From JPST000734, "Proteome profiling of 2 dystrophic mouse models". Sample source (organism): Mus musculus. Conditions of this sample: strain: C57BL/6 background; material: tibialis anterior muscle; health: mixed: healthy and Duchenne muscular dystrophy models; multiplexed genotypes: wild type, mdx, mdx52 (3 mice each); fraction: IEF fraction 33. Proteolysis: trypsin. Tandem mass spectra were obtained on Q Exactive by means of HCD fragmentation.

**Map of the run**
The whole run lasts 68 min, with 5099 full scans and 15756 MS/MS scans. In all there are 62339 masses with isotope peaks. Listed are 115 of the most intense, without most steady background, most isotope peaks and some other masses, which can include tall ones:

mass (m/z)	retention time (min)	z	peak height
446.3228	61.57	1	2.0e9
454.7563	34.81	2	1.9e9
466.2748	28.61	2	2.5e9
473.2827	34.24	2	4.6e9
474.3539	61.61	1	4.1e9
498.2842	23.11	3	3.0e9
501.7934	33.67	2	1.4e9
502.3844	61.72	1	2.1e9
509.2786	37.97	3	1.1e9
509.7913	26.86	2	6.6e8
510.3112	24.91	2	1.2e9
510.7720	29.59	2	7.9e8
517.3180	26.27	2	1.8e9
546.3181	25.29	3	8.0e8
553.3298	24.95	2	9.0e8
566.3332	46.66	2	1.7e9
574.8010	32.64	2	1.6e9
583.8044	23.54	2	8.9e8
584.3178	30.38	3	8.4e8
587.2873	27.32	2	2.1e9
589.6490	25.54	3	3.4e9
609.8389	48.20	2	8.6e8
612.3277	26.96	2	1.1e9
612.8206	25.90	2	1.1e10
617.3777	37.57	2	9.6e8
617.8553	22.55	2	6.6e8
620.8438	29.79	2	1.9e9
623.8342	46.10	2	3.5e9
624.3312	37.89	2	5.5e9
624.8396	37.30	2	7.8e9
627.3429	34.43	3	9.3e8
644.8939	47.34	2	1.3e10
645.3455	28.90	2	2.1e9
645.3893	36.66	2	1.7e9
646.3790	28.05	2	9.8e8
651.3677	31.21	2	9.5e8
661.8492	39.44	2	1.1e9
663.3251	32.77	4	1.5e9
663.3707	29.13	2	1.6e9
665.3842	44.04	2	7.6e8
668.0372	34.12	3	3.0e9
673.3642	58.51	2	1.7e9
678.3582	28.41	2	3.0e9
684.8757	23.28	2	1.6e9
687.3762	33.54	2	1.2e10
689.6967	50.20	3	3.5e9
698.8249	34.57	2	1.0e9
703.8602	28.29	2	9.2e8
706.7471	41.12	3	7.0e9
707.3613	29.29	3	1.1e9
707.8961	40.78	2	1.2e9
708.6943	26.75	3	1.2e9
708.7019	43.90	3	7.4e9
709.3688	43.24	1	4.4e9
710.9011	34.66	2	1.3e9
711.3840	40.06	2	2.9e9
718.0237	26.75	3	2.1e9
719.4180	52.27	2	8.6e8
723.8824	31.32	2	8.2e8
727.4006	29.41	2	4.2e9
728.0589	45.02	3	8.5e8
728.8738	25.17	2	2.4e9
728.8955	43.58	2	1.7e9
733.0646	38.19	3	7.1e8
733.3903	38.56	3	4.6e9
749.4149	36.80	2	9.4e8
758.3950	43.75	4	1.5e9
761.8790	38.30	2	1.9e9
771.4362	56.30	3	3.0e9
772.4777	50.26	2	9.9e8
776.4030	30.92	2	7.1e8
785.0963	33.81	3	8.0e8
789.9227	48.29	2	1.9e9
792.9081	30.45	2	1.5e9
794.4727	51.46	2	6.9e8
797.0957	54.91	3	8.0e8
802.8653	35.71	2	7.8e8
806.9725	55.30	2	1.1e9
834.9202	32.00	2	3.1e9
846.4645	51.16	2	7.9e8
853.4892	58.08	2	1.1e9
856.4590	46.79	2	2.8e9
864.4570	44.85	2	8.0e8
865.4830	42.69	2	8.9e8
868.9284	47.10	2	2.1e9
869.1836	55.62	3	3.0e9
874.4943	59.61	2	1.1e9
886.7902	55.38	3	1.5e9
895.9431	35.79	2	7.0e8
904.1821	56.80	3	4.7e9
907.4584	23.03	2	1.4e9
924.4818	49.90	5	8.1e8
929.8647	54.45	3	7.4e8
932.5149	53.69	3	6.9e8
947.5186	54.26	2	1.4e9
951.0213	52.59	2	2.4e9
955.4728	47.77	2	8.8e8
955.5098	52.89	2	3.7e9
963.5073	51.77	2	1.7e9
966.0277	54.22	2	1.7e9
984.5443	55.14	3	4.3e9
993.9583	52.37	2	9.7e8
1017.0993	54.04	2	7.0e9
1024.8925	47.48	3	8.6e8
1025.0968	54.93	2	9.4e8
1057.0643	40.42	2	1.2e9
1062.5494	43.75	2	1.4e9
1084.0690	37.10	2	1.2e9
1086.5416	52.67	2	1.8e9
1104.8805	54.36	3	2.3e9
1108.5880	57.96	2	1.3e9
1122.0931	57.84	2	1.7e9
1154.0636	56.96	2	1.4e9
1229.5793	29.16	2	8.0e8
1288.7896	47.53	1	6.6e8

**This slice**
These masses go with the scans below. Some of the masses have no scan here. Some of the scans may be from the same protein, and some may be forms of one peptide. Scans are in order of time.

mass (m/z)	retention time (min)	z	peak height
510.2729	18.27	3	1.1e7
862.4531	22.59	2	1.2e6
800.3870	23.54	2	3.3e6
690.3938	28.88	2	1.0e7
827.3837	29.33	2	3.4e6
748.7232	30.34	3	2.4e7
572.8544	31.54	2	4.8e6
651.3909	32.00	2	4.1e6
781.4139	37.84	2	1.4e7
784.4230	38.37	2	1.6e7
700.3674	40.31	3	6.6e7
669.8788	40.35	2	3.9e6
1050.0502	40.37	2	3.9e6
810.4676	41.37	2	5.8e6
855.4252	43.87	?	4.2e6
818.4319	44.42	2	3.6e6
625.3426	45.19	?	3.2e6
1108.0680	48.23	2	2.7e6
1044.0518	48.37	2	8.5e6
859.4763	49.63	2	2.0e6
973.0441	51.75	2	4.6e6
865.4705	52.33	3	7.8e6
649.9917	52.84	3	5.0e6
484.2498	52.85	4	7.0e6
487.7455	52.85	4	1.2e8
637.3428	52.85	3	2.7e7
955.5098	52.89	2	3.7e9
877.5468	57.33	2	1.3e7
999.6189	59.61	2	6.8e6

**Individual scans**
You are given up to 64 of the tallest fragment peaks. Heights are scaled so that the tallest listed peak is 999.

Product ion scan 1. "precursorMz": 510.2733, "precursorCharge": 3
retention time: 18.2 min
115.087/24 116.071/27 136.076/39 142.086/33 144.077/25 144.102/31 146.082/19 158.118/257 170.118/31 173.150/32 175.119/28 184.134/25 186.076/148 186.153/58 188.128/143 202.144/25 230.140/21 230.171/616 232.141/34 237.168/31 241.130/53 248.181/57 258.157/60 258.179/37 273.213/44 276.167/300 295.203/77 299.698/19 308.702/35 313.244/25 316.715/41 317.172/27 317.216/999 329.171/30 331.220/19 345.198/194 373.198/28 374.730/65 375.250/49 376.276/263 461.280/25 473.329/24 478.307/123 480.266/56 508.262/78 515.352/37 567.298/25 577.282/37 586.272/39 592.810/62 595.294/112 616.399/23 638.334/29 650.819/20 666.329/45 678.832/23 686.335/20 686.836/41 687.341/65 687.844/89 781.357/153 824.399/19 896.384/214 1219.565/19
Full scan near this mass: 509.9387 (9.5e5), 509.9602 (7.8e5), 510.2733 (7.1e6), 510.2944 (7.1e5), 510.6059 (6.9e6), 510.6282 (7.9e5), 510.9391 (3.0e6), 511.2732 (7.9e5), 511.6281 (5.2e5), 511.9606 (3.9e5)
Likeliest peptide: [+229.1629]-DYSADDTRK[+229.1629]
Match confidence: almost certain, 99%
From: Dystrophin (Dmd, P11531)
Assignments: 136.08 (imm(Y)); 230.17 (intact tag); 258.16 (internal TR); 258.18 (y2-NH3++); 308.70 (y3-NH3++); 317.22 (y3++); 345.20 (b1); 374.73 (y4++); 376.28 (y1); 480.27 (a2); 508.26 (b2); 515.35 (y2-NH3); 567.30 (a3); 577.28 (b3-H2O); 592.81 (y8++); 595.29 (b3); 616.40 (y3-NH3); 638.33 (a4); 666.33 (b4); 781.36 (b5); 896.38 (b6)

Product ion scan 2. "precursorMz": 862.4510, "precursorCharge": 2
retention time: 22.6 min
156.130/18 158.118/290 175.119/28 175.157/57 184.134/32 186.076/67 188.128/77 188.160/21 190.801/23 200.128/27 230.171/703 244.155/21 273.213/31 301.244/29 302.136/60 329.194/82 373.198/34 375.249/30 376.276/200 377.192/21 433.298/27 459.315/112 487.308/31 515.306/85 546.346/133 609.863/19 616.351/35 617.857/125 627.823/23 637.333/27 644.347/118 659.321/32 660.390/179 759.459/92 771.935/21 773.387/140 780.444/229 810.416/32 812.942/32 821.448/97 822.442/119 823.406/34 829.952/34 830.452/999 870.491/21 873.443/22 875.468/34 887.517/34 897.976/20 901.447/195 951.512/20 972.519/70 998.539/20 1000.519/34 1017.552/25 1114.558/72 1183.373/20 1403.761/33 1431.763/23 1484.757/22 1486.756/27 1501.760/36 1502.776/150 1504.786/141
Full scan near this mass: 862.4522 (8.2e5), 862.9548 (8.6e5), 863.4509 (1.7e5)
Likeliest peptide: [+229.1629]-GK[+100.0160]EEQVNSM[+15.9949]K[+229.1629]
Match confidence: highly likely, 90%
From: Kinectin (Ktn1, Q61595)
Assignments: 230.17 (intact tag); 376.28 (y1); 459.32 (y2-CH4SO); 487.31 (a2); 515.31 (b2); 546.35 (y3-CH4SO); 616.35 (a3); 644.35 (b3); 660.39 (y4-CH4SO); 759.46 (y5-CH4SO); 773.39 (b4); 830.45 (p-CH4SO++); 887.52 (y6-CH4SO); 901.45 (b5); 951.51 (y6); 972.52 (a6); 1000.52 (b6); 1114.56 (b7)

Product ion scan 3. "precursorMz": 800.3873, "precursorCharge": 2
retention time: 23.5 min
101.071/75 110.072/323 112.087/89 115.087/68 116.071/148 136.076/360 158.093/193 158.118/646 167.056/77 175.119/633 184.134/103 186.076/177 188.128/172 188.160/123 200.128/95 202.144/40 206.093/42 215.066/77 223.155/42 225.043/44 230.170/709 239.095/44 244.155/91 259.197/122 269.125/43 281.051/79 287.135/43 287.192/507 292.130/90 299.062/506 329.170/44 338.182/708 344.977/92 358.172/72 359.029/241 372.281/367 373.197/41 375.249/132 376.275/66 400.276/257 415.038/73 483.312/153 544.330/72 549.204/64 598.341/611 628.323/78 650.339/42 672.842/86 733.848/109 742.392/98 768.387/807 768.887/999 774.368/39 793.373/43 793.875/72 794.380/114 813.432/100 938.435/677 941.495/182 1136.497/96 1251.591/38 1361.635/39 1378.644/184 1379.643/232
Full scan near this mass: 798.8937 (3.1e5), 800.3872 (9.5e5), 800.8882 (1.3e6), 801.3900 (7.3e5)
Likeliest peptide: [+229.1629]-GLM[+15.9949]DGSAQYQER
Match confidence: highly likely, 90%
From: Protein ecdysoneless homolog (Ecd, Q9CS74)
Assignments: 101.07 (imm(Q)); 112.09 (imm(R-NH3)); 136.08 (imm(Y)); 158.09 (y1-NH3); 175.12 (y1); 230.17 (intact tag); 259.20 (a1); 287.14 (y2-NH3); 287.19 (b1); 372.28 (a2); 400.28 (b2); 483.31 (b3-CH4SO); 598.34 (b4-CH4SO); 742.39 (b6-CH4SO); 768.39 (p-CH4SO++); 768.89 (p-CH4SO++ 13C); 794.38 (y6); 813.43 (b7-CH4SO); 938.44 (y8); 941.50 (b8-CH4SO); 1136.50 (y10-CH4SO)

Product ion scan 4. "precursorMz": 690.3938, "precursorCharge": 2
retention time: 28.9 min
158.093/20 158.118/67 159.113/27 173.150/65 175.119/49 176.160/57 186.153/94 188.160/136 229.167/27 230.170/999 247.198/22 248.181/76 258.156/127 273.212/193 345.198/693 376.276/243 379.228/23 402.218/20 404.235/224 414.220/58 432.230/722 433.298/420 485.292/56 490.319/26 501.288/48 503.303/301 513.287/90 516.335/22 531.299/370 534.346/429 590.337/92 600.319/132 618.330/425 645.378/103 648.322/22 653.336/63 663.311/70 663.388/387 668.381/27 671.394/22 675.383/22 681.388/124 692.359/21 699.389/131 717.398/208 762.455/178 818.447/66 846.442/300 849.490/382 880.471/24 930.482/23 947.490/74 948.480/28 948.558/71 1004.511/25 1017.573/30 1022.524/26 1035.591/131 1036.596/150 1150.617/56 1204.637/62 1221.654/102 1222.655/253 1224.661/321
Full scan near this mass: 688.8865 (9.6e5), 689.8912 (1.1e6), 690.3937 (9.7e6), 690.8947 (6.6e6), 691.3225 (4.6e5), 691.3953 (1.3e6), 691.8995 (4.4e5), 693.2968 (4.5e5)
Likeliest peptide: [+229.1629]-DSVSVETGK[+229.1629]
Match confidence: almost certain, 99%
From: Myosin-binding protein C, fast-type (Mybpc2, Q5XKE0)
Assignments: 230.17 (intact tag); 345.20 (b1); 376.28 (y1); 404.24 (a2); 414.22 (b2-H2O); 432.23 (b2); 433.30 (y2); 503.30 (a3); 513.29 (b3-H2O); 516.34 (y3-H2O); 531.30 (b3); 534.35 (y3); 590.34 (a4); 600.32 (b4-H2O); 618.33 (b4); 645.38 (y4-H2O); 663.39 (y4); 681.39 (p-H2O++); 699.39 (b5-H2O); 717.40 (b5); 762.46 (y5); 818.45 (a6); 846.44 (b6); 849.49 (y6); 947.49 (b7); 948.56 (y7); 1004.51 (b8); 1017.57 (y8-H2O); 1035.59 (y8); 1036.60 (y8 13C)

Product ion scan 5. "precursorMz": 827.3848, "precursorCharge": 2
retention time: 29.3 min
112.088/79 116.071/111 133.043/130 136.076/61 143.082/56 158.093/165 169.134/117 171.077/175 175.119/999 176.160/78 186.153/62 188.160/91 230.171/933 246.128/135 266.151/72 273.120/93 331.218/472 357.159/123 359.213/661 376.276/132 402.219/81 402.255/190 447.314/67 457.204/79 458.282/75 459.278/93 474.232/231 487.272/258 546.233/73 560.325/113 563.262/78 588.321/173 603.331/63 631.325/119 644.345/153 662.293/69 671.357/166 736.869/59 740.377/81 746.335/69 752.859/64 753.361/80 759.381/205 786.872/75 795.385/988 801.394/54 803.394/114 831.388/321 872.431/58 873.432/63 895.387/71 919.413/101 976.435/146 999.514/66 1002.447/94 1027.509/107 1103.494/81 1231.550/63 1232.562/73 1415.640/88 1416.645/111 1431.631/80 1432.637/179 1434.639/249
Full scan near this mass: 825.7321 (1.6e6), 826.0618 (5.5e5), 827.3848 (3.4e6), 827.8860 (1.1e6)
Likeliest peptide: [+229.1629]-EQTM[+15.9949]C[+57.0215]PVC[+57.0215]LDR
Match confidence: almost certain, 99%
From: E3 ubiquitin-protein ligase MIB1 (Mib1, Q80SY4)
Assignments: 112.09 (imm(R-NH3)); 133.04 (imm(C(cam))); 158.09 (y1-NH3); 175.12 (y1); 230.17 (intact tag); 273.12 (y2-NH3); 331.22 (a1); 357.16 (internal C[+57.0215]PV); 359.21 (b1); 459.28 (a2); 487.27 (b2); 546.23 (y4-NH3); 560.33 (a3); 563.26 (y4); 588.32 (b3); 671.36 (b4-CH4SO); 759.38 (y6); 795.39 (p-CH4SO++); 831.39 (b5-CH4SO); 895.39 (b5); 919.41 (y7); 1002.45 (y8-CH4SO); 1027.51 (b7-CH4SO); 1103.49 (y9-CH4SO); 1231.55 (y10-CH4SO); 1232.56 (y10-CH4SO 13C)

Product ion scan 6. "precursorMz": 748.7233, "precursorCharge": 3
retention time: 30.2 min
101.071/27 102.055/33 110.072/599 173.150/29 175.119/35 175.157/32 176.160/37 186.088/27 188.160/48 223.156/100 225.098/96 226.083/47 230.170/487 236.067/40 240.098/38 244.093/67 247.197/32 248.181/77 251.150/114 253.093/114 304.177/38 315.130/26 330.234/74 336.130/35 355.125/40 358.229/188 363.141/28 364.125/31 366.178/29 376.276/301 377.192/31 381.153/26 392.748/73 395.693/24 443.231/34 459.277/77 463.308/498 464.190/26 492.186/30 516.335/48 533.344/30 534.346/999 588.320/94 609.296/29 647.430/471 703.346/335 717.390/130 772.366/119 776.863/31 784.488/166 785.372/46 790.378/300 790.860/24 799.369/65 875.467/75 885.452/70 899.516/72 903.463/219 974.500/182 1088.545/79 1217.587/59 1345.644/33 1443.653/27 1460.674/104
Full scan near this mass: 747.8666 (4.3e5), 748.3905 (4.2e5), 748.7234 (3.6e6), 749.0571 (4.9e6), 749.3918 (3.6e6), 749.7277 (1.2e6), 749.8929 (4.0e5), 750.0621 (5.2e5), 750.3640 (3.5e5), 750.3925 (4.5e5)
Likeliest peptide: [+229.1629]-QTEDSLANEQDHLASK[+229.1629]
Match confidence: almost certain, 99%
From: Kinectin (Ktn1, Q61595)
Assignments: 101.07 (imm(Q)); 102.06 (imm(E)); 110.07 (imm(H)); 186.09 (internal AN); 223.16 (y2-H2O++); 225.10 (internal DH-CO); 226.08 (internal NE-H2O); 230.17 (intact tag); 244.09 (internal NE); 251.15 (internal HL); 253.09 (internal DH); 315.13 (internal ANE); 330.23 (a1); 358.23 (b1); 366.18 (internal DHL); 376.28 (y1); 381.15 (internal QDH); 392.75 (y5++); 459.28 (b2); 463.31 (y2); 516.34 (y3-H2O); 534.35 (y3); 588.32 (b3); 647.43 (y4); 703.35 (b4); 772.37 (b5-H2O); 784.49 (y5); 790.38 (b5); 790.86 (b12-NH3++); 799.37 (b12++); 875.47 (a6); 885.45 (b6-H2O); 899.52 (y6); 903.46 (b6); 974.50 (b7); 1088.55 (b8); 1217.59 (b9); 1345.64 (b10); 1443.65 (b11-NH3); 1460.67 (b11)

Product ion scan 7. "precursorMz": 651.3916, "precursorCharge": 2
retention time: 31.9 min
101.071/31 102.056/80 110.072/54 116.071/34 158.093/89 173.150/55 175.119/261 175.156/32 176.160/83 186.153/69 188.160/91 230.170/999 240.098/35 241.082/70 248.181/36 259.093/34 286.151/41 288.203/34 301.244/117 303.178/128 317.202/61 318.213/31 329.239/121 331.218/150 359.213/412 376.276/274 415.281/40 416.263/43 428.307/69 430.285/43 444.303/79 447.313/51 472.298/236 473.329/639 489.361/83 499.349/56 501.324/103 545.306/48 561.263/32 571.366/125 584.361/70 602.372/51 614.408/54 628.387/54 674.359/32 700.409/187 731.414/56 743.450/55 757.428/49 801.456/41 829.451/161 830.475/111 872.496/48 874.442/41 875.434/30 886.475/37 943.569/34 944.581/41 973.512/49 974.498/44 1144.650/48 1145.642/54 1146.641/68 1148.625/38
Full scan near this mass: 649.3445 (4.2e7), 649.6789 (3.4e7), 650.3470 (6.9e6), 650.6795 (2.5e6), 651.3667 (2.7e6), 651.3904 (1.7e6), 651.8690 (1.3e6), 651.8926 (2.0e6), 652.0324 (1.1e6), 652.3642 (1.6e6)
Likeliest peptide: [+229.1629]-EIVEQ[+0.9840]PK[+229.1629]
Match confidence: almost certain, 99%
From: Myosin-binding protein C, fast-type (Mybpc2, Q5XKE0)
Assignments: 102.06 (imm(E)); 230.17 (intact tag); 331.22 (a1); 359.21 (b1); 376.28 (y1); 444.30 (a2); 472.30 (b2); 473.33 (y2); 571.37 (b3); 584.36 (y3-H2O); 602.37 (y3); 700.41 (b4); 731.41 (y4); 801.46 (a5); 829.45 (b5); 943.57 (y6)

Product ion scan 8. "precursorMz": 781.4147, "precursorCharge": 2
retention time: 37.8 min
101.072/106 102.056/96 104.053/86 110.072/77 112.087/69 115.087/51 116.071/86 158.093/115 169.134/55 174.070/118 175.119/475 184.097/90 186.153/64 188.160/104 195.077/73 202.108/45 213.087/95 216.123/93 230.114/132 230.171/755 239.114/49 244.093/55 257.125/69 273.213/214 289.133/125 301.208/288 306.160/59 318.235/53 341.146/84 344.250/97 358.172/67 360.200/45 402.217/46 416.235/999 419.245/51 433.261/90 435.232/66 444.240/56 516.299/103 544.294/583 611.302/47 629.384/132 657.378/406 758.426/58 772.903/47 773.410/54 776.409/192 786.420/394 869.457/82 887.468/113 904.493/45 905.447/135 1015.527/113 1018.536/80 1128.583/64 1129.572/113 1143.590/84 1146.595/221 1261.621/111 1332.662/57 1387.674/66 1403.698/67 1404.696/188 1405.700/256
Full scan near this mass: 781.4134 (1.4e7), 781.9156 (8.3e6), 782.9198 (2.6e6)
Likeliest peptide: [+229.1629]-ADQIETQQLMR
Match confidence: almost certain, 99%
From: EH domain-containing protein 1 (Ehd1, Q9WVK4) (or a close relative)
Assignments: 101.07 (imm(Q)); 102.06 (imm(E)); 104.05 (imm(M)); 112.09 (imm(R-NH3)); 158.09 (y1-NH3); 175.12 (y1); 230.11 (internal TQ); 230.17 (intact tag); 244.09 (internal DQ); 257.13 (internal QQ); 273.21 (a1); 289.13 (y2-NH3); 301.21 (b1); 306.16 (y2); 358.17 (internal TQQ); 402.22 (y3-NH3); 416.24 (b2); 419.25 (y3); 516.30 (a3); 544.29 (b3); 629.38 (a4); 657.38 (b4); 758.43 (a5); 772.90 (p-NH3++); 773.41 (p-NH3++ 13C); 776.41 (y6); 786.42 (b5); 869.46 (b6-H2O); 887.47 (b6); 905.45 (y7); 1015.53 (b7); 1018.54 (y8); 1128.58 (y9-H2O); 1129.57 (y9-NH3); 1143.59 (b8); 1146.60 (y9); 1261.62 (y10)

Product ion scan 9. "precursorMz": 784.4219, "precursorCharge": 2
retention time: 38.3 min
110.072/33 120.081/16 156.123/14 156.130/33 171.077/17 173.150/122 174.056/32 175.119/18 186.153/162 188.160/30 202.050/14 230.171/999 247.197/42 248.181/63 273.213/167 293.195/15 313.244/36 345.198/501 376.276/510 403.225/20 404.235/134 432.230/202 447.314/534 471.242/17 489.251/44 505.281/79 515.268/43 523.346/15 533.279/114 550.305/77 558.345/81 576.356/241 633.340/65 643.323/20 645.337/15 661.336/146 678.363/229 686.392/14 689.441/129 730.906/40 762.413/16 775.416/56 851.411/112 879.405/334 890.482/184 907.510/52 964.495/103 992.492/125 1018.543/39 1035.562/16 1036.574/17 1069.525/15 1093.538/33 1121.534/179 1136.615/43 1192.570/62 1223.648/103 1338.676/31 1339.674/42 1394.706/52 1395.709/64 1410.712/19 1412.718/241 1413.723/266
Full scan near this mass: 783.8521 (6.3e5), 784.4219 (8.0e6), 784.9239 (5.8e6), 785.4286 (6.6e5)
Likeliest peptide: [+229.1629]-DSTQW[+31.9898]LEAK[+229.1629]
Match confidence: highly likely, 90%
From: Dystrophin (Dmd, P11531)
Assignments: 230.17 (intact tag); 345.20 (b1); 376.28 (y1); 404.24 (a2); 432.23 (b2); 447.31 (y2); 505.28 (a3); 515.27 (b3-H2O); 533.28 (b3); 558.35 (y3-H2O); 576.36 (y3); 633.34 (a4); 643.32 (b4-H2O); 661.34 (b4); 689.44 (y4); 775.42 (p-H2O++); 851.41 (a5); 879.41 (b5); 890.48 (y5-NH3); 907.51 (y5); 964.50 (a6); 992.49 (b6); 1018.54 (y6-NH3); 1035.56 (y6); 1036.57 (y6 13C); 1093.54 (a7); 1121.53 (b7); 1136.62 (y7); 1192.57 (b8); 1223.65 (y8)

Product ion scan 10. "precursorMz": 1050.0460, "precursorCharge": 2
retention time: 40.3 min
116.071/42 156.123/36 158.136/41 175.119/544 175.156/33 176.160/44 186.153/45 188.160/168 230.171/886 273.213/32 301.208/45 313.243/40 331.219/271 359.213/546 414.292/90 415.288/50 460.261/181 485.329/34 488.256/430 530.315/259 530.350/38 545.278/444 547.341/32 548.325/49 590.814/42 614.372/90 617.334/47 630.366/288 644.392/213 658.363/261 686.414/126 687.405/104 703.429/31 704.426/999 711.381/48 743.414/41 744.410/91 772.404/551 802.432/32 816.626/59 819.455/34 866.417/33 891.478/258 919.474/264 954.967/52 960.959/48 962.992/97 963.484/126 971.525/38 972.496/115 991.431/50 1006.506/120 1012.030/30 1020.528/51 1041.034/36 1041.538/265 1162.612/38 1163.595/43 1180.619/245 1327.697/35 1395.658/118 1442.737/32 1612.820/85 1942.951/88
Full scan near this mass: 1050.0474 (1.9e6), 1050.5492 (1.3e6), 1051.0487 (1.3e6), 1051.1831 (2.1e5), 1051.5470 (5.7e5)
Likeliest peptide: [+229.1629]-EEGLNFPTYDGK[+229.1629]DR
Match confidence: almost certain, 99%
From: Calsequestrin-2 (Casq2, O09161)
Assignments: 175.12 (y1); 230.17 (intact tag); 331.22 (a1); 359.21 (b1); 415.29 (internal GK[+229.1629]); 460.26 (a2); 488.26 (b2); 530.32 (internal DGK[+229.1629]); 545.28 (b3); 590.81 (y8++); 630.37 (a4); 658.36 (b4); 686.41 (y4-H2O); 687.41 (y4-NH3); 704.43 (y4); 744.41 (a5); 772.40 (b5); 802.43 (y5-NH3); 819.46 (y5); 891.48 (a6); 919.47 (b6); 962.99 (b13++); 1041.03 (p-H2O++); 1041.54 (p-NH3++); 1162.61 (y8-H2O); 1163.60 (y8-NH3); 1180.62 (y8); 1327.70 (y9); 1395.66 (b10)

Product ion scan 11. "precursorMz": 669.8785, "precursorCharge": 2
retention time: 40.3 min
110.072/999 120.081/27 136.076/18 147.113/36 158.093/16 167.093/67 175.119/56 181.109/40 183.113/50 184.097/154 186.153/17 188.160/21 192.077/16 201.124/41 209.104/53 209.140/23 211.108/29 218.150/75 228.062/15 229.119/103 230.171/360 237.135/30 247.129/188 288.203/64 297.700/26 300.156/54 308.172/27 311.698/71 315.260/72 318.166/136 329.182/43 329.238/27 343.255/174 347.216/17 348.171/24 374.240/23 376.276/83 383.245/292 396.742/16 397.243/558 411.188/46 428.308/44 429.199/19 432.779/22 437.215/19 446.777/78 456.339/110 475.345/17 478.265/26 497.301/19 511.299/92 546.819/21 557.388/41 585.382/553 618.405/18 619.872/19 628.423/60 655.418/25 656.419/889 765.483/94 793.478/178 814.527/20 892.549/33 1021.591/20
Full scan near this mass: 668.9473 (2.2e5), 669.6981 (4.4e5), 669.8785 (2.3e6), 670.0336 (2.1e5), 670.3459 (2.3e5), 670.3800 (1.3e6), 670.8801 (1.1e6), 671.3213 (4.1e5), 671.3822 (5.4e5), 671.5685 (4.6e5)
Likeliest peptide: unidentified

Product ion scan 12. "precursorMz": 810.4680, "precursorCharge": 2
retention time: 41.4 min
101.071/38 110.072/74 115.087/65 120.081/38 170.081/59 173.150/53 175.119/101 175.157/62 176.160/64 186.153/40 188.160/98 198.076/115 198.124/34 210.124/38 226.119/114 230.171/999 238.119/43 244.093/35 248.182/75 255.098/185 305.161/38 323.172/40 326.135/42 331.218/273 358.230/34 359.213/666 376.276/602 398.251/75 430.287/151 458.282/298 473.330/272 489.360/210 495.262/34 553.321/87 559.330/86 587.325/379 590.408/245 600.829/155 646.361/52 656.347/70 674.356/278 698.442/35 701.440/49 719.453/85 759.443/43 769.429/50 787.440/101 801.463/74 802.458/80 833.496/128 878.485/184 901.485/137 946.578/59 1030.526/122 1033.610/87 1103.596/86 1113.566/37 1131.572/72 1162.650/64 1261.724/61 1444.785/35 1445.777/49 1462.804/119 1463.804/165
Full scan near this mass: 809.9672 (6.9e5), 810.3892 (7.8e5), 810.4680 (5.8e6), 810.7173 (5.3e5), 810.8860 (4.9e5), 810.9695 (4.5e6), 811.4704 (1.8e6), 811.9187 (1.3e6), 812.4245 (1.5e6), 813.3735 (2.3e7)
Likeliest peptide: [+229.1629]-EVESLNETLK[+229.1629]
Match confidence: almost certain, 99%
From: Golgin subfamily A member 4 (Golga4, Q91VW5)
Assignments: 230.17 (intact tag); 244.09 (internal NE); 331.22 (a1); 359.21 (b1); 376.28 (y1); 430.29 (a2); 458.28 (b2); 489.36 (y2); 559.33 (a3); 587.33 (b3); 590.41 (y3); 646.36 (a4); 656.35 (b4-H2O); 674.36 (b4); 701.44 (y4-H2O); 719.45 (y4); 759.44 (a5); 769.43 (b5-H2O); 787.44 (b5); 801.46 (p-H2O++); 833.50 (y5); 901.49 (b6); 946.58 (y6); 1030.53 (b7); 1033.61 (y7); 1113.57 (b8-H2O); 1131.57 (b8); 1162.65 (y8); 1261.72 (y9)

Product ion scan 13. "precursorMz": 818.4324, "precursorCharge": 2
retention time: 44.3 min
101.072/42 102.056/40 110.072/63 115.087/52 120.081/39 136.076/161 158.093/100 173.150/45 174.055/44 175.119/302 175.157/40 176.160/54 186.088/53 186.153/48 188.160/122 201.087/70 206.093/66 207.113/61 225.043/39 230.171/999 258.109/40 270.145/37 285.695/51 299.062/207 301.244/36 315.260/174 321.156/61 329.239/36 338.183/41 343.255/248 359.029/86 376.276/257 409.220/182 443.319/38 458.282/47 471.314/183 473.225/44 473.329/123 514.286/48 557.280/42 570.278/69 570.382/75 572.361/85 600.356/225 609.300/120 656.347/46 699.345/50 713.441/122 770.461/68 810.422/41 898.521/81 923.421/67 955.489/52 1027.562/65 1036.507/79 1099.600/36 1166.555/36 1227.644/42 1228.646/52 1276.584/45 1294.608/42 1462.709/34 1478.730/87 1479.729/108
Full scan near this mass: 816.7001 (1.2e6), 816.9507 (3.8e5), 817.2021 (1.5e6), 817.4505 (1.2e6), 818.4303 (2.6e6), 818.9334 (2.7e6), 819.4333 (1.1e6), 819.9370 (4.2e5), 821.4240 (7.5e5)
Likeliest peptide: [+229.1629]-LQELGQEAEAYR
Match confidence: almost certain, 99%
From: Golgin subfamily A member 4 (Golga4, Q91VW5)
Assignments: 101.07 (imm(Q)); 102.06 (imm(E)); 136.08 (imm(Y)); 158.09 (y1-NH3); 175.12 (y1); 186.09 (internal GQ); 201.09 (internal EA); 230.17 (intact tag); 258.11 (internal QE); 315.26 (a1); 321.16 (y2-NH3); 338.18 (y2); 343.26 (b1); 409.22 (y3); 443.32 (a2); 471.31 (b2); 572.36 (a3); 600.36 (b3); 609.30 (y5); 713.44 (b4); 770.46 (b5); 898.52 (b6); 923.42 (y8); 1027.56 (b7); 1036.51 (y9); 1227.64 (b9); 1228.65 (b9 13C); 1276.58 (y11-NH3)

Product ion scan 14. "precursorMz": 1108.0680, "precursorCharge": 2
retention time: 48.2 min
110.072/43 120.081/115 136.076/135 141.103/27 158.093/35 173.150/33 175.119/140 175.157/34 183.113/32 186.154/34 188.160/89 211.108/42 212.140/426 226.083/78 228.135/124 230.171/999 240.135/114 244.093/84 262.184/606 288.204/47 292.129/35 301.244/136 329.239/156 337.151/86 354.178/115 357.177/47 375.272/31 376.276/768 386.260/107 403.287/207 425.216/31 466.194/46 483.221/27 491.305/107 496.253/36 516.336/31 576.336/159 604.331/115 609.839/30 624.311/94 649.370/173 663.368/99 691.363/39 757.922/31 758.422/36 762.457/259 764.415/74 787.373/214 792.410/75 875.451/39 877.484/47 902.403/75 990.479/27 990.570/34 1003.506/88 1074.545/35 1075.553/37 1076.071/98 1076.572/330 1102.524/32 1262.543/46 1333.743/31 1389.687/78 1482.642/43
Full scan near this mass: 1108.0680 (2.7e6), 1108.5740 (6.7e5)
Likeliest peptide: [+229.1629]-VGW[+31.9898]STM[+15.9949]QASLDLGTDK[+229.1629]
Match confidence: highly likely, 90%
From: ATP-dependent RNA helicase DDX1 (Ddx1, Q91VR5)
Assignments: 230.17 (intact tag); 301.24 (a1); 329.24 (b1); 376.28 (y1); 386.26 (b2); 491.31 (y2); 576.34 (a3); 604.33 (b3); 649.37 (y4); 663.37 (a4); 691.36 (b4); 762.46 (y5); 764.42 (a5); 792.41 (b5); 875.45 (b6-CH4SO); 877.48 (y6); 990.57 (y7); 1003.51 (b7-CH4SO); 1074.55 (b8-CH4SO); 1075.55 (b8-CH4SO 13C); 1076.07 (p-CH4SO++); 1389.69 (b11-CH4SO)

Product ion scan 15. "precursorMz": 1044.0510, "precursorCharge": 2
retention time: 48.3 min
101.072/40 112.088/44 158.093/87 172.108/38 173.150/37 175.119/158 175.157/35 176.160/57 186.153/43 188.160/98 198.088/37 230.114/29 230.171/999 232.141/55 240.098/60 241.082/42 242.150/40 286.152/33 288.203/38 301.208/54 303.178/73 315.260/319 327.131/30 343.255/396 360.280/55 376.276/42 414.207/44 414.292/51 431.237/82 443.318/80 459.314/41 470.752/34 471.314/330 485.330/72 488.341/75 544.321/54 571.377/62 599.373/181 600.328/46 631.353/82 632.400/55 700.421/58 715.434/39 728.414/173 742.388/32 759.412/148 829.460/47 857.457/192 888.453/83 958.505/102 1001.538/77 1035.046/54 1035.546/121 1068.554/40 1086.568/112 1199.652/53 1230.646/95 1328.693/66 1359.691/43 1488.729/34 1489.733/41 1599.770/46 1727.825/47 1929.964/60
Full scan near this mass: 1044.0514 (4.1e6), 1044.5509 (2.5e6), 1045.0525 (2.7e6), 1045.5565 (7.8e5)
Likeliest peptide: [+229.1629]-LQQEETQLEQSIQAGR
Match confidence: almost certain, 99%
From: Epidermal growth factor receptor substrate 15-like 1 (Eps15l1, Q60902)
Assignments: 101.07 (imm(Q)); 112.09 (imm(R-NH3)); 158.09 (y1-NH3); 175.12 (y1); 230.11 (internal TQ); 230.17 (intact tag); 232.14 (y2); 242.15 (internal QL); 286.15 (y3-NH3); 303.18 (y3); 315.26 (a1); 343.26 (b1); 414.21 (y4-NH3); 431.24 (y4); 443.32 (a2); 471.31 (b2); 544.32 (y5); 571.38 (a3); 599.37 (b3); 631.35 (y6); 700.42 (a4); 728.41 (b4); 742.39 (y7-NH3); 759.41 (y7); 829.46 (a5); 857.46 (b5); 888.45 (y8); 958.51 (b6); 1001.54 (y9); 1035.05 (p-H2O++); 1035.55 (p-NH3++); 1068.55 (b7-H2O); 1086.57 (b7); 1199.65 (b8); 1230.65 (y11); 1328.69 (b9); 1359.69 (y12); 1488.73 (y13); 1489.73 (y13 13C); 1599.77 (y14-NH3); 1727.83 (y15-NH3)

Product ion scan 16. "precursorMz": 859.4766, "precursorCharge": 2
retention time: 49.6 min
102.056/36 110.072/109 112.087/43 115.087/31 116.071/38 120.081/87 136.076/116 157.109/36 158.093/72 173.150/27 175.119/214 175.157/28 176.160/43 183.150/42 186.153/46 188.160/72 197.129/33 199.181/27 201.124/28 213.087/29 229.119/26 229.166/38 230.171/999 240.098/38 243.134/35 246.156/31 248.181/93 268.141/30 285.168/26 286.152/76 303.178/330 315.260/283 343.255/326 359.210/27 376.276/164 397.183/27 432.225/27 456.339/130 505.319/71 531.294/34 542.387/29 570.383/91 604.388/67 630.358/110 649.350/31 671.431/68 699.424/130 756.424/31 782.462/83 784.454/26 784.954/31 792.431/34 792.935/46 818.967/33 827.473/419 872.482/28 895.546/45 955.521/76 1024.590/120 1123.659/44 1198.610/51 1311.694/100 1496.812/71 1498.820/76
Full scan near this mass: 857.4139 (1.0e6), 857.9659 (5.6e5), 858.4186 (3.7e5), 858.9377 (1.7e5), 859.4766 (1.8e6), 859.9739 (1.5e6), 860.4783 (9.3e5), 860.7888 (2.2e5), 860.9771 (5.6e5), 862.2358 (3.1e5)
Likeliest peptide: [+229.1629]-ILNEM[+15.9949]LEVVEQR
Match confidence: almost certain, 99%
From: [F-actin]-monooxygenase MICAL3 (Mical3, Q8CJ19)
Assignments: 102.06 (imm(E)); 112.09 (imm(R-NH3)); 157.11 (y1-H2O); 158.09 (y1-NH3); 175.12 (y1); 230.17 (intact tag); 285.17 (y2-H2O); 286.15 (y2-NH3); 303.18 (y2); 315.26 (a1); 343.26 (b1); 432.23 (y3); 456.34 (b2); 531.29 (y4); 542.39 (a3); 570.38 (b3); 630.36 (y5); 671.43 (a4); 699.42 (b4); 782.46 (b5-CH4SO); 827.47 (p-CH4SO++); 872.48 (y7); 895.55 (b6-CH4SO); 955.52 (y8-CH4SO); 1024.59 (b7-CH4SO); 1123.66 (b8-CH4SO); 1198.61 (y10-CH4SO); 1311.69 (y11-CH4SO)

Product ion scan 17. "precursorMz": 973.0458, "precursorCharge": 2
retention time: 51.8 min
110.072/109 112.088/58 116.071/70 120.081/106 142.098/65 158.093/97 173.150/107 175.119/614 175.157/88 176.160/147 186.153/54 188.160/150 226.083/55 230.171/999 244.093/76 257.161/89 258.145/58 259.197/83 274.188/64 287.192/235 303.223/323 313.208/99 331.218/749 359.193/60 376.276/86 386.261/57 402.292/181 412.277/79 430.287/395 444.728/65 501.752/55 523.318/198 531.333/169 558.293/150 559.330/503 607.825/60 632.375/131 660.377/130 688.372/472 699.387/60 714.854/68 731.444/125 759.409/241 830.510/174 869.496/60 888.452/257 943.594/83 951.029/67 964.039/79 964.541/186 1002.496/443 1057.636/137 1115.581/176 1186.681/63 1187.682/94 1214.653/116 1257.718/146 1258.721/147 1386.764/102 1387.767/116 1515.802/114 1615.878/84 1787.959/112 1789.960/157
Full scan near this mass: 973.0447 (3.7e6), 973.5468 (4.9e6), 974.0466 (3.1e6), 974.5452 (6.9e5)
Likeliest peptide: [+229.1629]-TVEEAENIVVTTGVVR
Match confidence: almost certain, 99%
From: Gamma-synuclein (Sncg, Q9Z0F7)
Assignments: 112.09 (imm(R-NH3)); 158.09 (y1-NH3); 175.12 (y1); 226.08 (internal EN-H2O); 230.17 (intact tag); 244.09 (internal EN); 257.16 (y2-NH3); 258.15 (internal TGV); 274.19 (y2); 303.22 (a1); 331.22 (b1); 359.19 (internal VTTG); 402.29 (a2); 412.28 (b2-H2O); 430.29 (b2); 559.33 (b3); 632.38 (y6); 660.38 (a4); 688.37 (b4); 731.44 (y7); 759.41 (b5); 830.51 (y8); 888.45 (b6); 943.59 (y9); 964.04 (p-H2O++); 964.54 (p-NH3++); 1002.50 (b7); 1057.64 (y10); 1115.58 (b8); 1186.68 (y11); 1214.65 (b9); 1257.72 (y12); 1258.72 (y12 13C); 1386.76 (y13); 1387.77 (y13 13C); 1515.80 (b12)

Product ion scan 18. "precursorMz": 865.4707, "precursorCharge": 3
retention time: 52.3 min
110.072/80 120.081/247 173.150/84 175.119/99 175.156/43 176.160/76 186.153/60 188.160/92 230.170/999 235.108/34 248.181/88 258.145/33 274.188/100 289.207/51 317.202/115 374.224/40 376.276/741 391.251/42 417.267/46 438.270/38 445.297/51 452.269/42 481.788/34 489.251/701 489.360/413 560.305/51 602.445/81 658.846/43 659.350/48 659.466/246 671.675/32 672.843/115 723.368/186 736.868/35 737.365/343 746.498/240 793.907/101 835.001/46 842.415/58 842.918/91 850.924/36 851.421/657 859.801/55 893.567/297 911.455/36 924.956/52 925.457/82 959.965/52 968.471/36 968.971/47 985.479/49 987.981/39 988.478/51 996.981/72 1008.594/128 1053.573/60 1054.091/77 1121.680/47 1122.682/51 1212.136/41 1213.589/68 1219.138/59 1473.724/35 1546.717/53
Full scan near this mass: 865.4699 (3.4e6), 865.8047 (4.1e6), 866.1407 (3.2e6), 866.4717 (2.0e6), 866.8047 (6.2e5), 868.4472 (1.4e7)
Likeliest peptide: [+229.1629]-SGDGK[+229.1629]SED[-18.0106]AGELDFSGLLK[+229.1629]
Match confidence: highly likely, 85%
Other candidates: other - less likely, 15%
From: Myosin-binding protein C, fast-type (Mybpc2, Q5XKE0)
Assignments: 120.08 (imm(F)); 230.17 (intact tag); 235.11 (internal FS); 258.15 (internal SGL); 289.21 (a1); 317.20 (b1); 374.22 (b2); 376.28 (y1); 445.30 (internal K[+229.1629]S); 452.27 (b5++); 489.25 (b3); 489.36 (y2); 560.31 (b7++); 602.45 (y3); 659.47 (y4); 672.84 (b10++); 737.37 (b11++); 746.50 (y5); 793.91 (b12++); 842.42 (b13-H2O++); 842.92 (b13-H2O++ 13C); 851.42 (b13++); 859.80 (p-NH3+++); 893.57 (y6); 924.96 (b14++); 925.46 (b14++ 13C); 959.97 (b15-NH3++); 968.47 (b15++); 968.97 (b15++ 13C); 987.98 (b16-H2O++); 988.48 (b16-H2O++ 13C); 996.98 (b16++); 1008.59 (y7); 1053.57 (y16++); 1121.68 (y8); 1122.68 (y8 13C); 1473.72 (b11)

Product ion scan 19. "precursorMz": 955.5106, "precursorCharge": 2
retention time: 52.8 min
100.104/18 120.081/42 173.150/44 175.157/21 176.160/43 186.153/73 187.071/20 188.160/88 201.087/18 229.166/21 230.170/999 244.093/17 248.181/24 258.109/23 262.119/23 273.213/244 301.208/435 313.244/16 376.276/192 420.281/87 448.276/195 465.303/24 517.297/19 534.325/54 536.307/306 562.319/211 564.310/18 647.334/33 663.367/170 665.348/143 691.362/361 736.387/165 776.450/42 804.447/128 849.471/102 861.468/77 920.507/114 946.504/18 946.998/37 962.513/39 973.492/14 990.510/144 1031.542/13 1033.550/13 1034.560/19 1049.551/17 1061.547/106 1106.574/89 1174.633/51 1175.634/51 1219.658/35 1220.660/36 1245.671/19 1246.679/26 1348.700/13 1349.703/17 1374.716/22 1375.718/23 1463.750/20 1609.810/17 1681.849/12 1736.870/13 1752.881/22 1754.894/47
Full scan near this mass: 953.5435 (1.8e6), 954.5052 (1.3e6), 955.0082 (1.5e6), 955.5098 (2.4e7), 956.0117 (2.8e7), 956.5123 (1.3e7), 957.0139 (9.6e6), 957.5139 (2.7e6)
Likeliest peptide: [+229.1629]-AFNELGEALAEC[+57.0215]K[+229.1629]
Match confidence: almost certain, 99%
From: Myosin-binding protein C, fast-type (Mybpc2, Q5XKE0)
Assignments: 120.08 (imm(F)); 187.07 (internal GE); 201.09 (internal EA); 230.17 (intact tag); 244.09 (internal NE); 258.11 (internal GEA); 262.12 (internal FN); 273.21 (a1); 301.21 (b1); 376.28 (y1); 420.28 (a2); 448.28 (b2); 534.33 (a3); 536.31 (y2); 562.32 (b3); 647.33 (y3-H2O); 663.37 (a4); 665.35 (y3); 691.36 (b4); 736.39 (y4); 776.45 (a5); 804.45 (b5); 849.47 (y5); 861.47 (b6); 920.51 (y6); 946.50 (p-H2O++); 947.00 (p-NH3++); 962.51 (a7); 973.49 (b7-NH3); 990.51 (b7); 1031.54 (y7-H2O); 1033.55 (a8); 1049.55 (y7); 1061.55 (b8); 1106.57 (y8); 1174.63 (b9); 1175.63 (b9 13C); 1219.66 (y9); 1220.66 (y9 13C); 1245.67 (b10); 1246.68 (b10 13C); 1348.70 (y10); 1349.70 (y10 13C); 1374.72 (b11); 1375.72 (b11 13C); 1609.81 (y12)

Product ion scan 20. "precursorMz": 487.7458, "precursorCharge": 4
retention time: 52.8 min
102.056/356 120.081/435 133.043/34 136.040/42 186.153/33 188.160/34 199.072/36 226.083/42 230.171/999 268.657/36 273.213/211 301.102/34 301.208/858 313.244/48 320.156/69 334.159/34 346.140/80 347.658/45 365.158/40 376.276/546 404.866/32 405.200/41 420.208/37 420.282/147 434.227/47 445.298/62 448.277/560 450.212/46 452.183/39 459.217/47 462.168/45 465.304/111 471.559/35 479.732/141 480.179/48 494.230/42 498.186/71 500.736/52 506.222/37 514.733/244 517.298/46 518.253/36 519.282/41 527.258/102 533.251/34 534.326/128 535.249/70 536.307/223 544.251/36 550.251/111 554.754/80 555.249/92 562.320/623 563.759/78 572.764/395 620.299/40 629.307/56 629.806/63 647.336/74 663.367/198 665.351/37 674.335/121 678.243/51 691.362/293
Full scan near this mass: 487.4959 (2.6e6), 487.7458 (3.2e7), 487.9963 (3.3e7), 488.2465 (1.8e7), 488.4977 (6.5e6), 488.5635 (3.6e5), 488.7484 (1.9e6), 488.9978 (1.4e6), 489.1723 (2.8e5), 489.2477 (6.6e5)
Relative to scan 19, this peptide measures about 37.95 Da heavier. The peaks in common include scan 19's b1, b2, b3, b4, y1, y2 and y3.
Likeliest peptide: [+229.1629]-AFNELGEALAEC[+57.0215]K[+229.1629] and a calcium ion in place of two protons (+37.947 Da), position not fixed by the fragments
Match confidence: highly likely, 90%
From: Myosin-binding protein C, fast-type (Mybpc2, Q5XKE0)
Assignments: 102.06 (imm(E)); 120.08 (imm(F)); 133.04 (imm(C(cam))); 230.17 (intact tag); 268.66 (y2++); 273.21 (a1); 301.21 (b1); 376.28 (y1); 420.28 (a2); 448.28 (b2); 519.28 (y2-NH3); 534.33 (a3); 535.25 (y7-H2O++); 536.31 (y2); 544.25 (y7++); 562.32 (b3); 563.76 (y8-H2O++); 572.76 (y8++); 620.30 (y9-H2O++); 629.31 (y9++); 629.81 (y9++ 13C); 647.34 (y3-H2O); 663.37 (a4); 665.35 (y3); 674.34 (b4-NH3); 691.36 (b4)

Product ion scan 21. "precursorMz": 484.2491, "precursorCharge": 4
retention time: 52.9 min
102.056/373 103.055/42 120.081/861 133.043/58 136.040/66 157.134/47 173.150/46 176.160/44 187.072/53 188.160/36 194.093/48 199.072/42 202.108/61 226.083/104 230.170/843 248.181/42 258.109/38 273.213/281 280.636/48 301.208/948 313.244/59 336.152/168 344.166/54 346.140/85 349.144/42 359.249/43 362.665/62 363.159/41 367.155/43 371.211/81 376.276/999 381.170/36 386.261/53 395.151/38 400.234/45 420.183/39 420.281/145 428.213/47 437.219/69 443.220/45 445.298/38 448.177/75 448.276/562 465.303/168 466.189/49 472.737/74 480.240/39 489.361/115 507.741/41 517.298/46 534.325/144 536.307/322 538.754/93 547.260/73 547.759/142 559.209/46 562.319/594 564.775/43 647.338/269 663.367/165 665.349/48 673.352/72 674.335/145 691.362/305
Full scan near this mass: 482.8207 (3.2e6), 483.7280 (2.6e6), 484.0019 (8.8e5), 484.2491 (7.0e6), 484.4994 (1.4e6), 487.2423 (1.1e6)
Against scan 19, this peptide measures about 23.96 Da heavier. Shared peaks include that scan's b1, b2, b3, b4, y1 and y2.
Likeliest peptide: [+229.1629]-AFNELGEALAEC[+57.0215]K[+229.1629] with an aluminium ion in place of three protons (+23.958 Da) (unlocalised)
Match confidence: highly likely, 90%
From: Myosin-binding protein C, fast-type (Mybpc2, Q5XKE0)
Assignments: 102.06 (imm(E)); 120.08 (imm(F)); 133.04 (imm(C(cam))); 187.07 (internal GE); 230.17 (intact tag); 258.11 (internal GEA); 273.21 (a1); 301.21 (b1); 336.15 (y3-H2O++); 359.25 (y1-NH3); 376.28 (y1); 420.28 (a2); 428.21 (y5-H2O++); 437.22 (y5++); 448.28 (b2); 472.74 (y6++); 534.33 (a3); 536.31 (y2); 562.32 (b3); 663.37 (a4); 673.35 (b4-H2O); 674.34 (b4-NH3); 691.36 (b4)

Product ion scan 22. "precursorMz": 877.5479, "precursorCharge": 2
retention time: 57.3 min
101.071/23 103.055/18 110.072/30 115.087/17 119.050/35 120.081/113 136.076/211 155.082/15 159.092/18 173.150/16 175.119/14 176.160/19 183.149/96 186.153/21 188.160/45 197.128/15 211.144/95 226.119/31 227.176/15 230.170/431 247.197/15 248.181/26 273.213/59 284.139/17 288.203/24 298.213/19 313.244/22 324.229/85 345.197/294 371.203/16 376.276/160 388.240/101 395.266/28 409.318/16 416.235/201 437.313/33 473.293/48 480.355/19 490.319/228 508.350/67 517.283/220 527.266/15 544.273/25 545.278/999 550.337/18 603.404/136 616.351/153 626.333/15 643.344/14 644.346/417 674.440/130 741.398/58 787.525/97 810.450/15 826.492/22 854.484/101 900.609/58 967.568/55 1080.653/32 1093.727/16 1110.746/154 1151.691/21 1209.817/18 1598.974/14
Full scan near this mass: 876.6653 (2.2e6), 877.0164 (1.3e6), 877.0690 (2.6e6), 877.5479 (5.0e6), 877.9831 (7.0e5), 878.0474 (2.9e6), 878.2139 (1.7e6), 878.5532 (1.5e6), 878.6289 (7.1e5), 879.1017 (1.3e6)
Likeliest peptide: [+229.1629]-DAEVPIILAINK[+229.1629]
Match confidence: almost certain, 99%
From: Translation initiation factor IF-2, mitochondrial (Mtif2, Q91YJ5)
Assignments: 183.15 (internal PI-CO); 197.13 (internal VP); 211.14 (internal PI); 227.18 (internal II); 230.17 (intact tag); 298.21 (internal ILA); 324.23 (internal PII); 345.20 (b1); 376.28 (y1); 388.24 (a2); 416.24 (b2); 437.31 (internal PIIL); 473.29 (y2-NH3); 490.32 (y2); 508.35 (internal PIILA); 517.28 (a3); 527.27 (b3-H2O); 545.28 (b3); 603.40 (y3); 616.35 (a4); 626.33 (b4-H2O); 644.35 (b4); 674.44 (y4); 741.40 (b5); 787.53 (y5); 826.49 (a6); 854.48 (b6); 900.61 (y6); 967.57 (b7); 1080.65 (b8); 1093.73 (y8-NH3); 1110.75 (y8); 1151.69 (b9); 1209.82 (y9)

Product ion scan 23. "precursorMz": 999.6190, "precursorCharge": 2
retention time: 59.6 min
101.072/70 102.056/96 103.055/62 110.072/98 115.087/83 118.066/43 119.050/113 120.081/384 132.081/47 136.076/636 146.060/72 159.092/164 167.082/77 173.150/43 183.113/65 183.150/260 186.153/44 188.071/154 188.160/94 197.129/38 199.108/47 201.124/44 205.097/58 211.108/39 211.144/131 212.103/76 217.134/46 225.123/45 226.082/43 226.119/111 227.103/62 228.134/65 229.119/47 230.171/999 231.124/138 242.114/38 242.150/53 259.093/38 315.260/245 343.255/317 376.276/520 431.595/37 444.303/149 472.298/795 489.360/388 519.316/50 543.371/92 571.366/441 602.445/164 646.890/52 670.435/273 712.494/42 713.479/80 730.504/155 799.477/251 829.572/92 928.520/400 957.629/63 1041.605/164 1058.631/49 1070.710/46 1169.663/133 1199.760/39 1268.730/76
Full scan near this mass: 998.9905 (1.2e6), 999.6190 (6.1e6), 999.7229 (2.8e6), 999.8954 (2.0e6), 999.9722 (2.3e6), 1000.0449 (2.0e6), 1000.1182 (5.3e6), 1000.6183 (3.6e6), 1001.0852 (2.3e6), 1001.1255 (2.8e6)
Likeliest peptide: [+229.1629]-IEVVEELQVQILK[+229.1629]
Match confidence: almost certain, 99%
From: E3 ubiquitin-protein ligase RNF123 (Rnf123, Q5XPI3)
Assignments: 101.07 (imm(Q)); 102.06 (imm(E)); 201.12 (internal EV-CO); 211.11 (internal EV-H2O); 228.13 (internal QV); 229.12 (internal EV); 230.17 (intact tag); 242.15 (internal LQ); 259.09 (internal EE); 315.26 (a1); 343.26 (b1); 376.28 (y1); 444.30 (a2); 472.30 (b2); 489.36 (y2); 543.37 (a3); 571.37 (b3); 602.45 (y3); 670.44 (b4); 712.49 (y4-H2O); 713.48 (y4-NH3); 730.50 (y4); 799.48 (b5); 829.57 (y5); 928.52 (b6); 957.63 (y6); 1041.61 (b7); 1070.71 (y7); 1169.66 (b8); 1199.76 (y8); 1268.73 (b9)

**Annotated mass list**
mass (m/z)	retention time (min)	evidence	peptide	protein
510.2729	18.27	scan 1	[+229.1629]-DYSADDTRK[+229.1629]	Dmd
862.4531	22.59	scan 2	[+229.1629]-GK[+100.0160]EEQVNSM[+15.9949]K[+229.1629]	Ktn1
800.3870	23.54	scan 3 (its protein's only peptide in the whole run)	[+229.1629]-GLM[+15.9949]DGSAQYQER	Ecd (rests on one peptide)
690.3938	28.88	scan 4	[+229.1629]-DSVSVETGK[+229.1629]	Mybpc2
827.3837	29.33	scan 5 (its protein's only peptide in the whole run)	[+229.1629]-EQTM[+15.9949]C[+57.0215]PVC[+57.0215]LDR	Mib1 (rests on one peptide)
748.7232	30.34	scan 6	[+229.1629]-QTEDSLANEQDHLASK[+229.1629]	Ktn1
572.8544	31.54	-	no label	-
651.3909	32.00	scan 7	[+229.1629]-EIVEQ[+0.9840]PK[+229.1629]	Mybpc2
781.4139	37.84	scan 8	[+229.1629]-ADQIETQQLMR	Ehd1 (or a close relative)
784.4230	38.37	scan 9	[+229.1629]-DSTQW[+31.9898]LEAK[+229.1629]	Dmd
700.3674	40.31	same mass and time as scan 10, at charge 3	[+229.1629]-EEGLNFPTYDGK[+229.1629]DR	Casq2
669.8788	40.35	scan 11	no label	-
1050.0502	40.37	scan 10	[+229.1629]-EEGLNFPTYDGK[+229.1629]DR	Casq2
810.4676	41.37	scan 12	[+229.1629]-EVESLNETLK[+229.1629]	Golga4
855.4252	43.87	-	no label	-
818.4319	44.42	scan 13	[+229.1629]-LQELGQEAEAYR	Golga4
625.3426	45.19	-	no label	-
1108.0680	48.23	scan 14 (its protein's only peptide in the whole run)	[+229.1629]-VGW[+31.9898]STM[+15.9949]QASLDLGTDK[+229.1629]	Ddx1 (rests on one peptide)
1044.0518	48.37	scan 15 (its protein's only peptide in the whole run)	[+229.1629]-LQQEETQLEQSIQAGR	Eps15l1 (rests on one peptide)
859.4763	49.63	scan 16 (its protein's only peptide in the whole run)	[+229.1629]-ILNEM[+15.9949]LEVVEQR	Mical3 (rests on one peptide)
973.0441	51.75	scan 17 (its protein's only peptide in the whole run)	[+229.1629]-TVEEAENIVVTTGVVR	Sncg (rests on one peptide)
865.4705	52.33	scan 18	[+229.1629]-SGDGK[+229.1629]SED[-18.0106]AGELDFSGLLK[+229.1629]	Mybpc2
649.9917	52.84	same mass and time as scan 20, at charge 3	[+229.1629]-AFNELGEALAEC[+57.0215]K[+229.1629] and a calcium ion in place of two protons (+37.947 Da), position not fixed by the fragments	Mybpc2
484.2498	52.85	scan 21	[+229.1629]-AFNELGEALAEC[+57.0215]K[+229.1629] with an aluminium ion in place of three protons (+23.958 Da) (unlocalised)	Mybpc2
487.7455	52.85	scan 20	[+229.1629]-AFNELGEALAEC[+57.0215]K[+229.1629] + a calcium ion in place of two protons (+37.947 Da) (site open)	Mybpc2
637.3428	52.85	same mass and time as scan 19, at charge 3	[+229.1629]-AFNELGEALAEC[+57.0215]K[+229.1629]	Mybpc2
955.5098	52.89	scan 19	[+229.1629]-AFNELGEALAEC[+57.0215]K[+229.1629]	Mybpc2
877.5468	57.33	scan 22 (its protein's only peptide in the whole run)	[+229.1629]-DAEVPIILAINK[+229.1629]	Mtif2 (rests on one peptide)
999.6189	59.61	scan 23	[+229.1629]-IEVVEELQVQILK[+229.1629]	Rnf123

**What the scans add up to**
- Scans 1 and 9: 2 peptides of Dystrophin (Dmd, P11531). These scans cover residues 2574-2582 and 2643-2651 of its 3678 residues.
- Scans 2 and 6: 2 peptides of Kinectin (Ktn1, Q61595). These scans cover residues 621-636 and 874-883 of its 1327 residues.
- Scans 4, 7, 18, 19, 20 and 21: 4 peptides of Myosin-binding protein C, fast-type (Mybpc2, Q5XKE0). These scans cover residues 55-63, 167-185, 828-834 and 1117-1129 of its 1136 residues.
- Scans 12 and 13: 2 peptides of Golgin subfamily A member 4 (Golga4, Q91VW5). These scans cover residues 575-586 and 1555-1564 of its 2238 residues.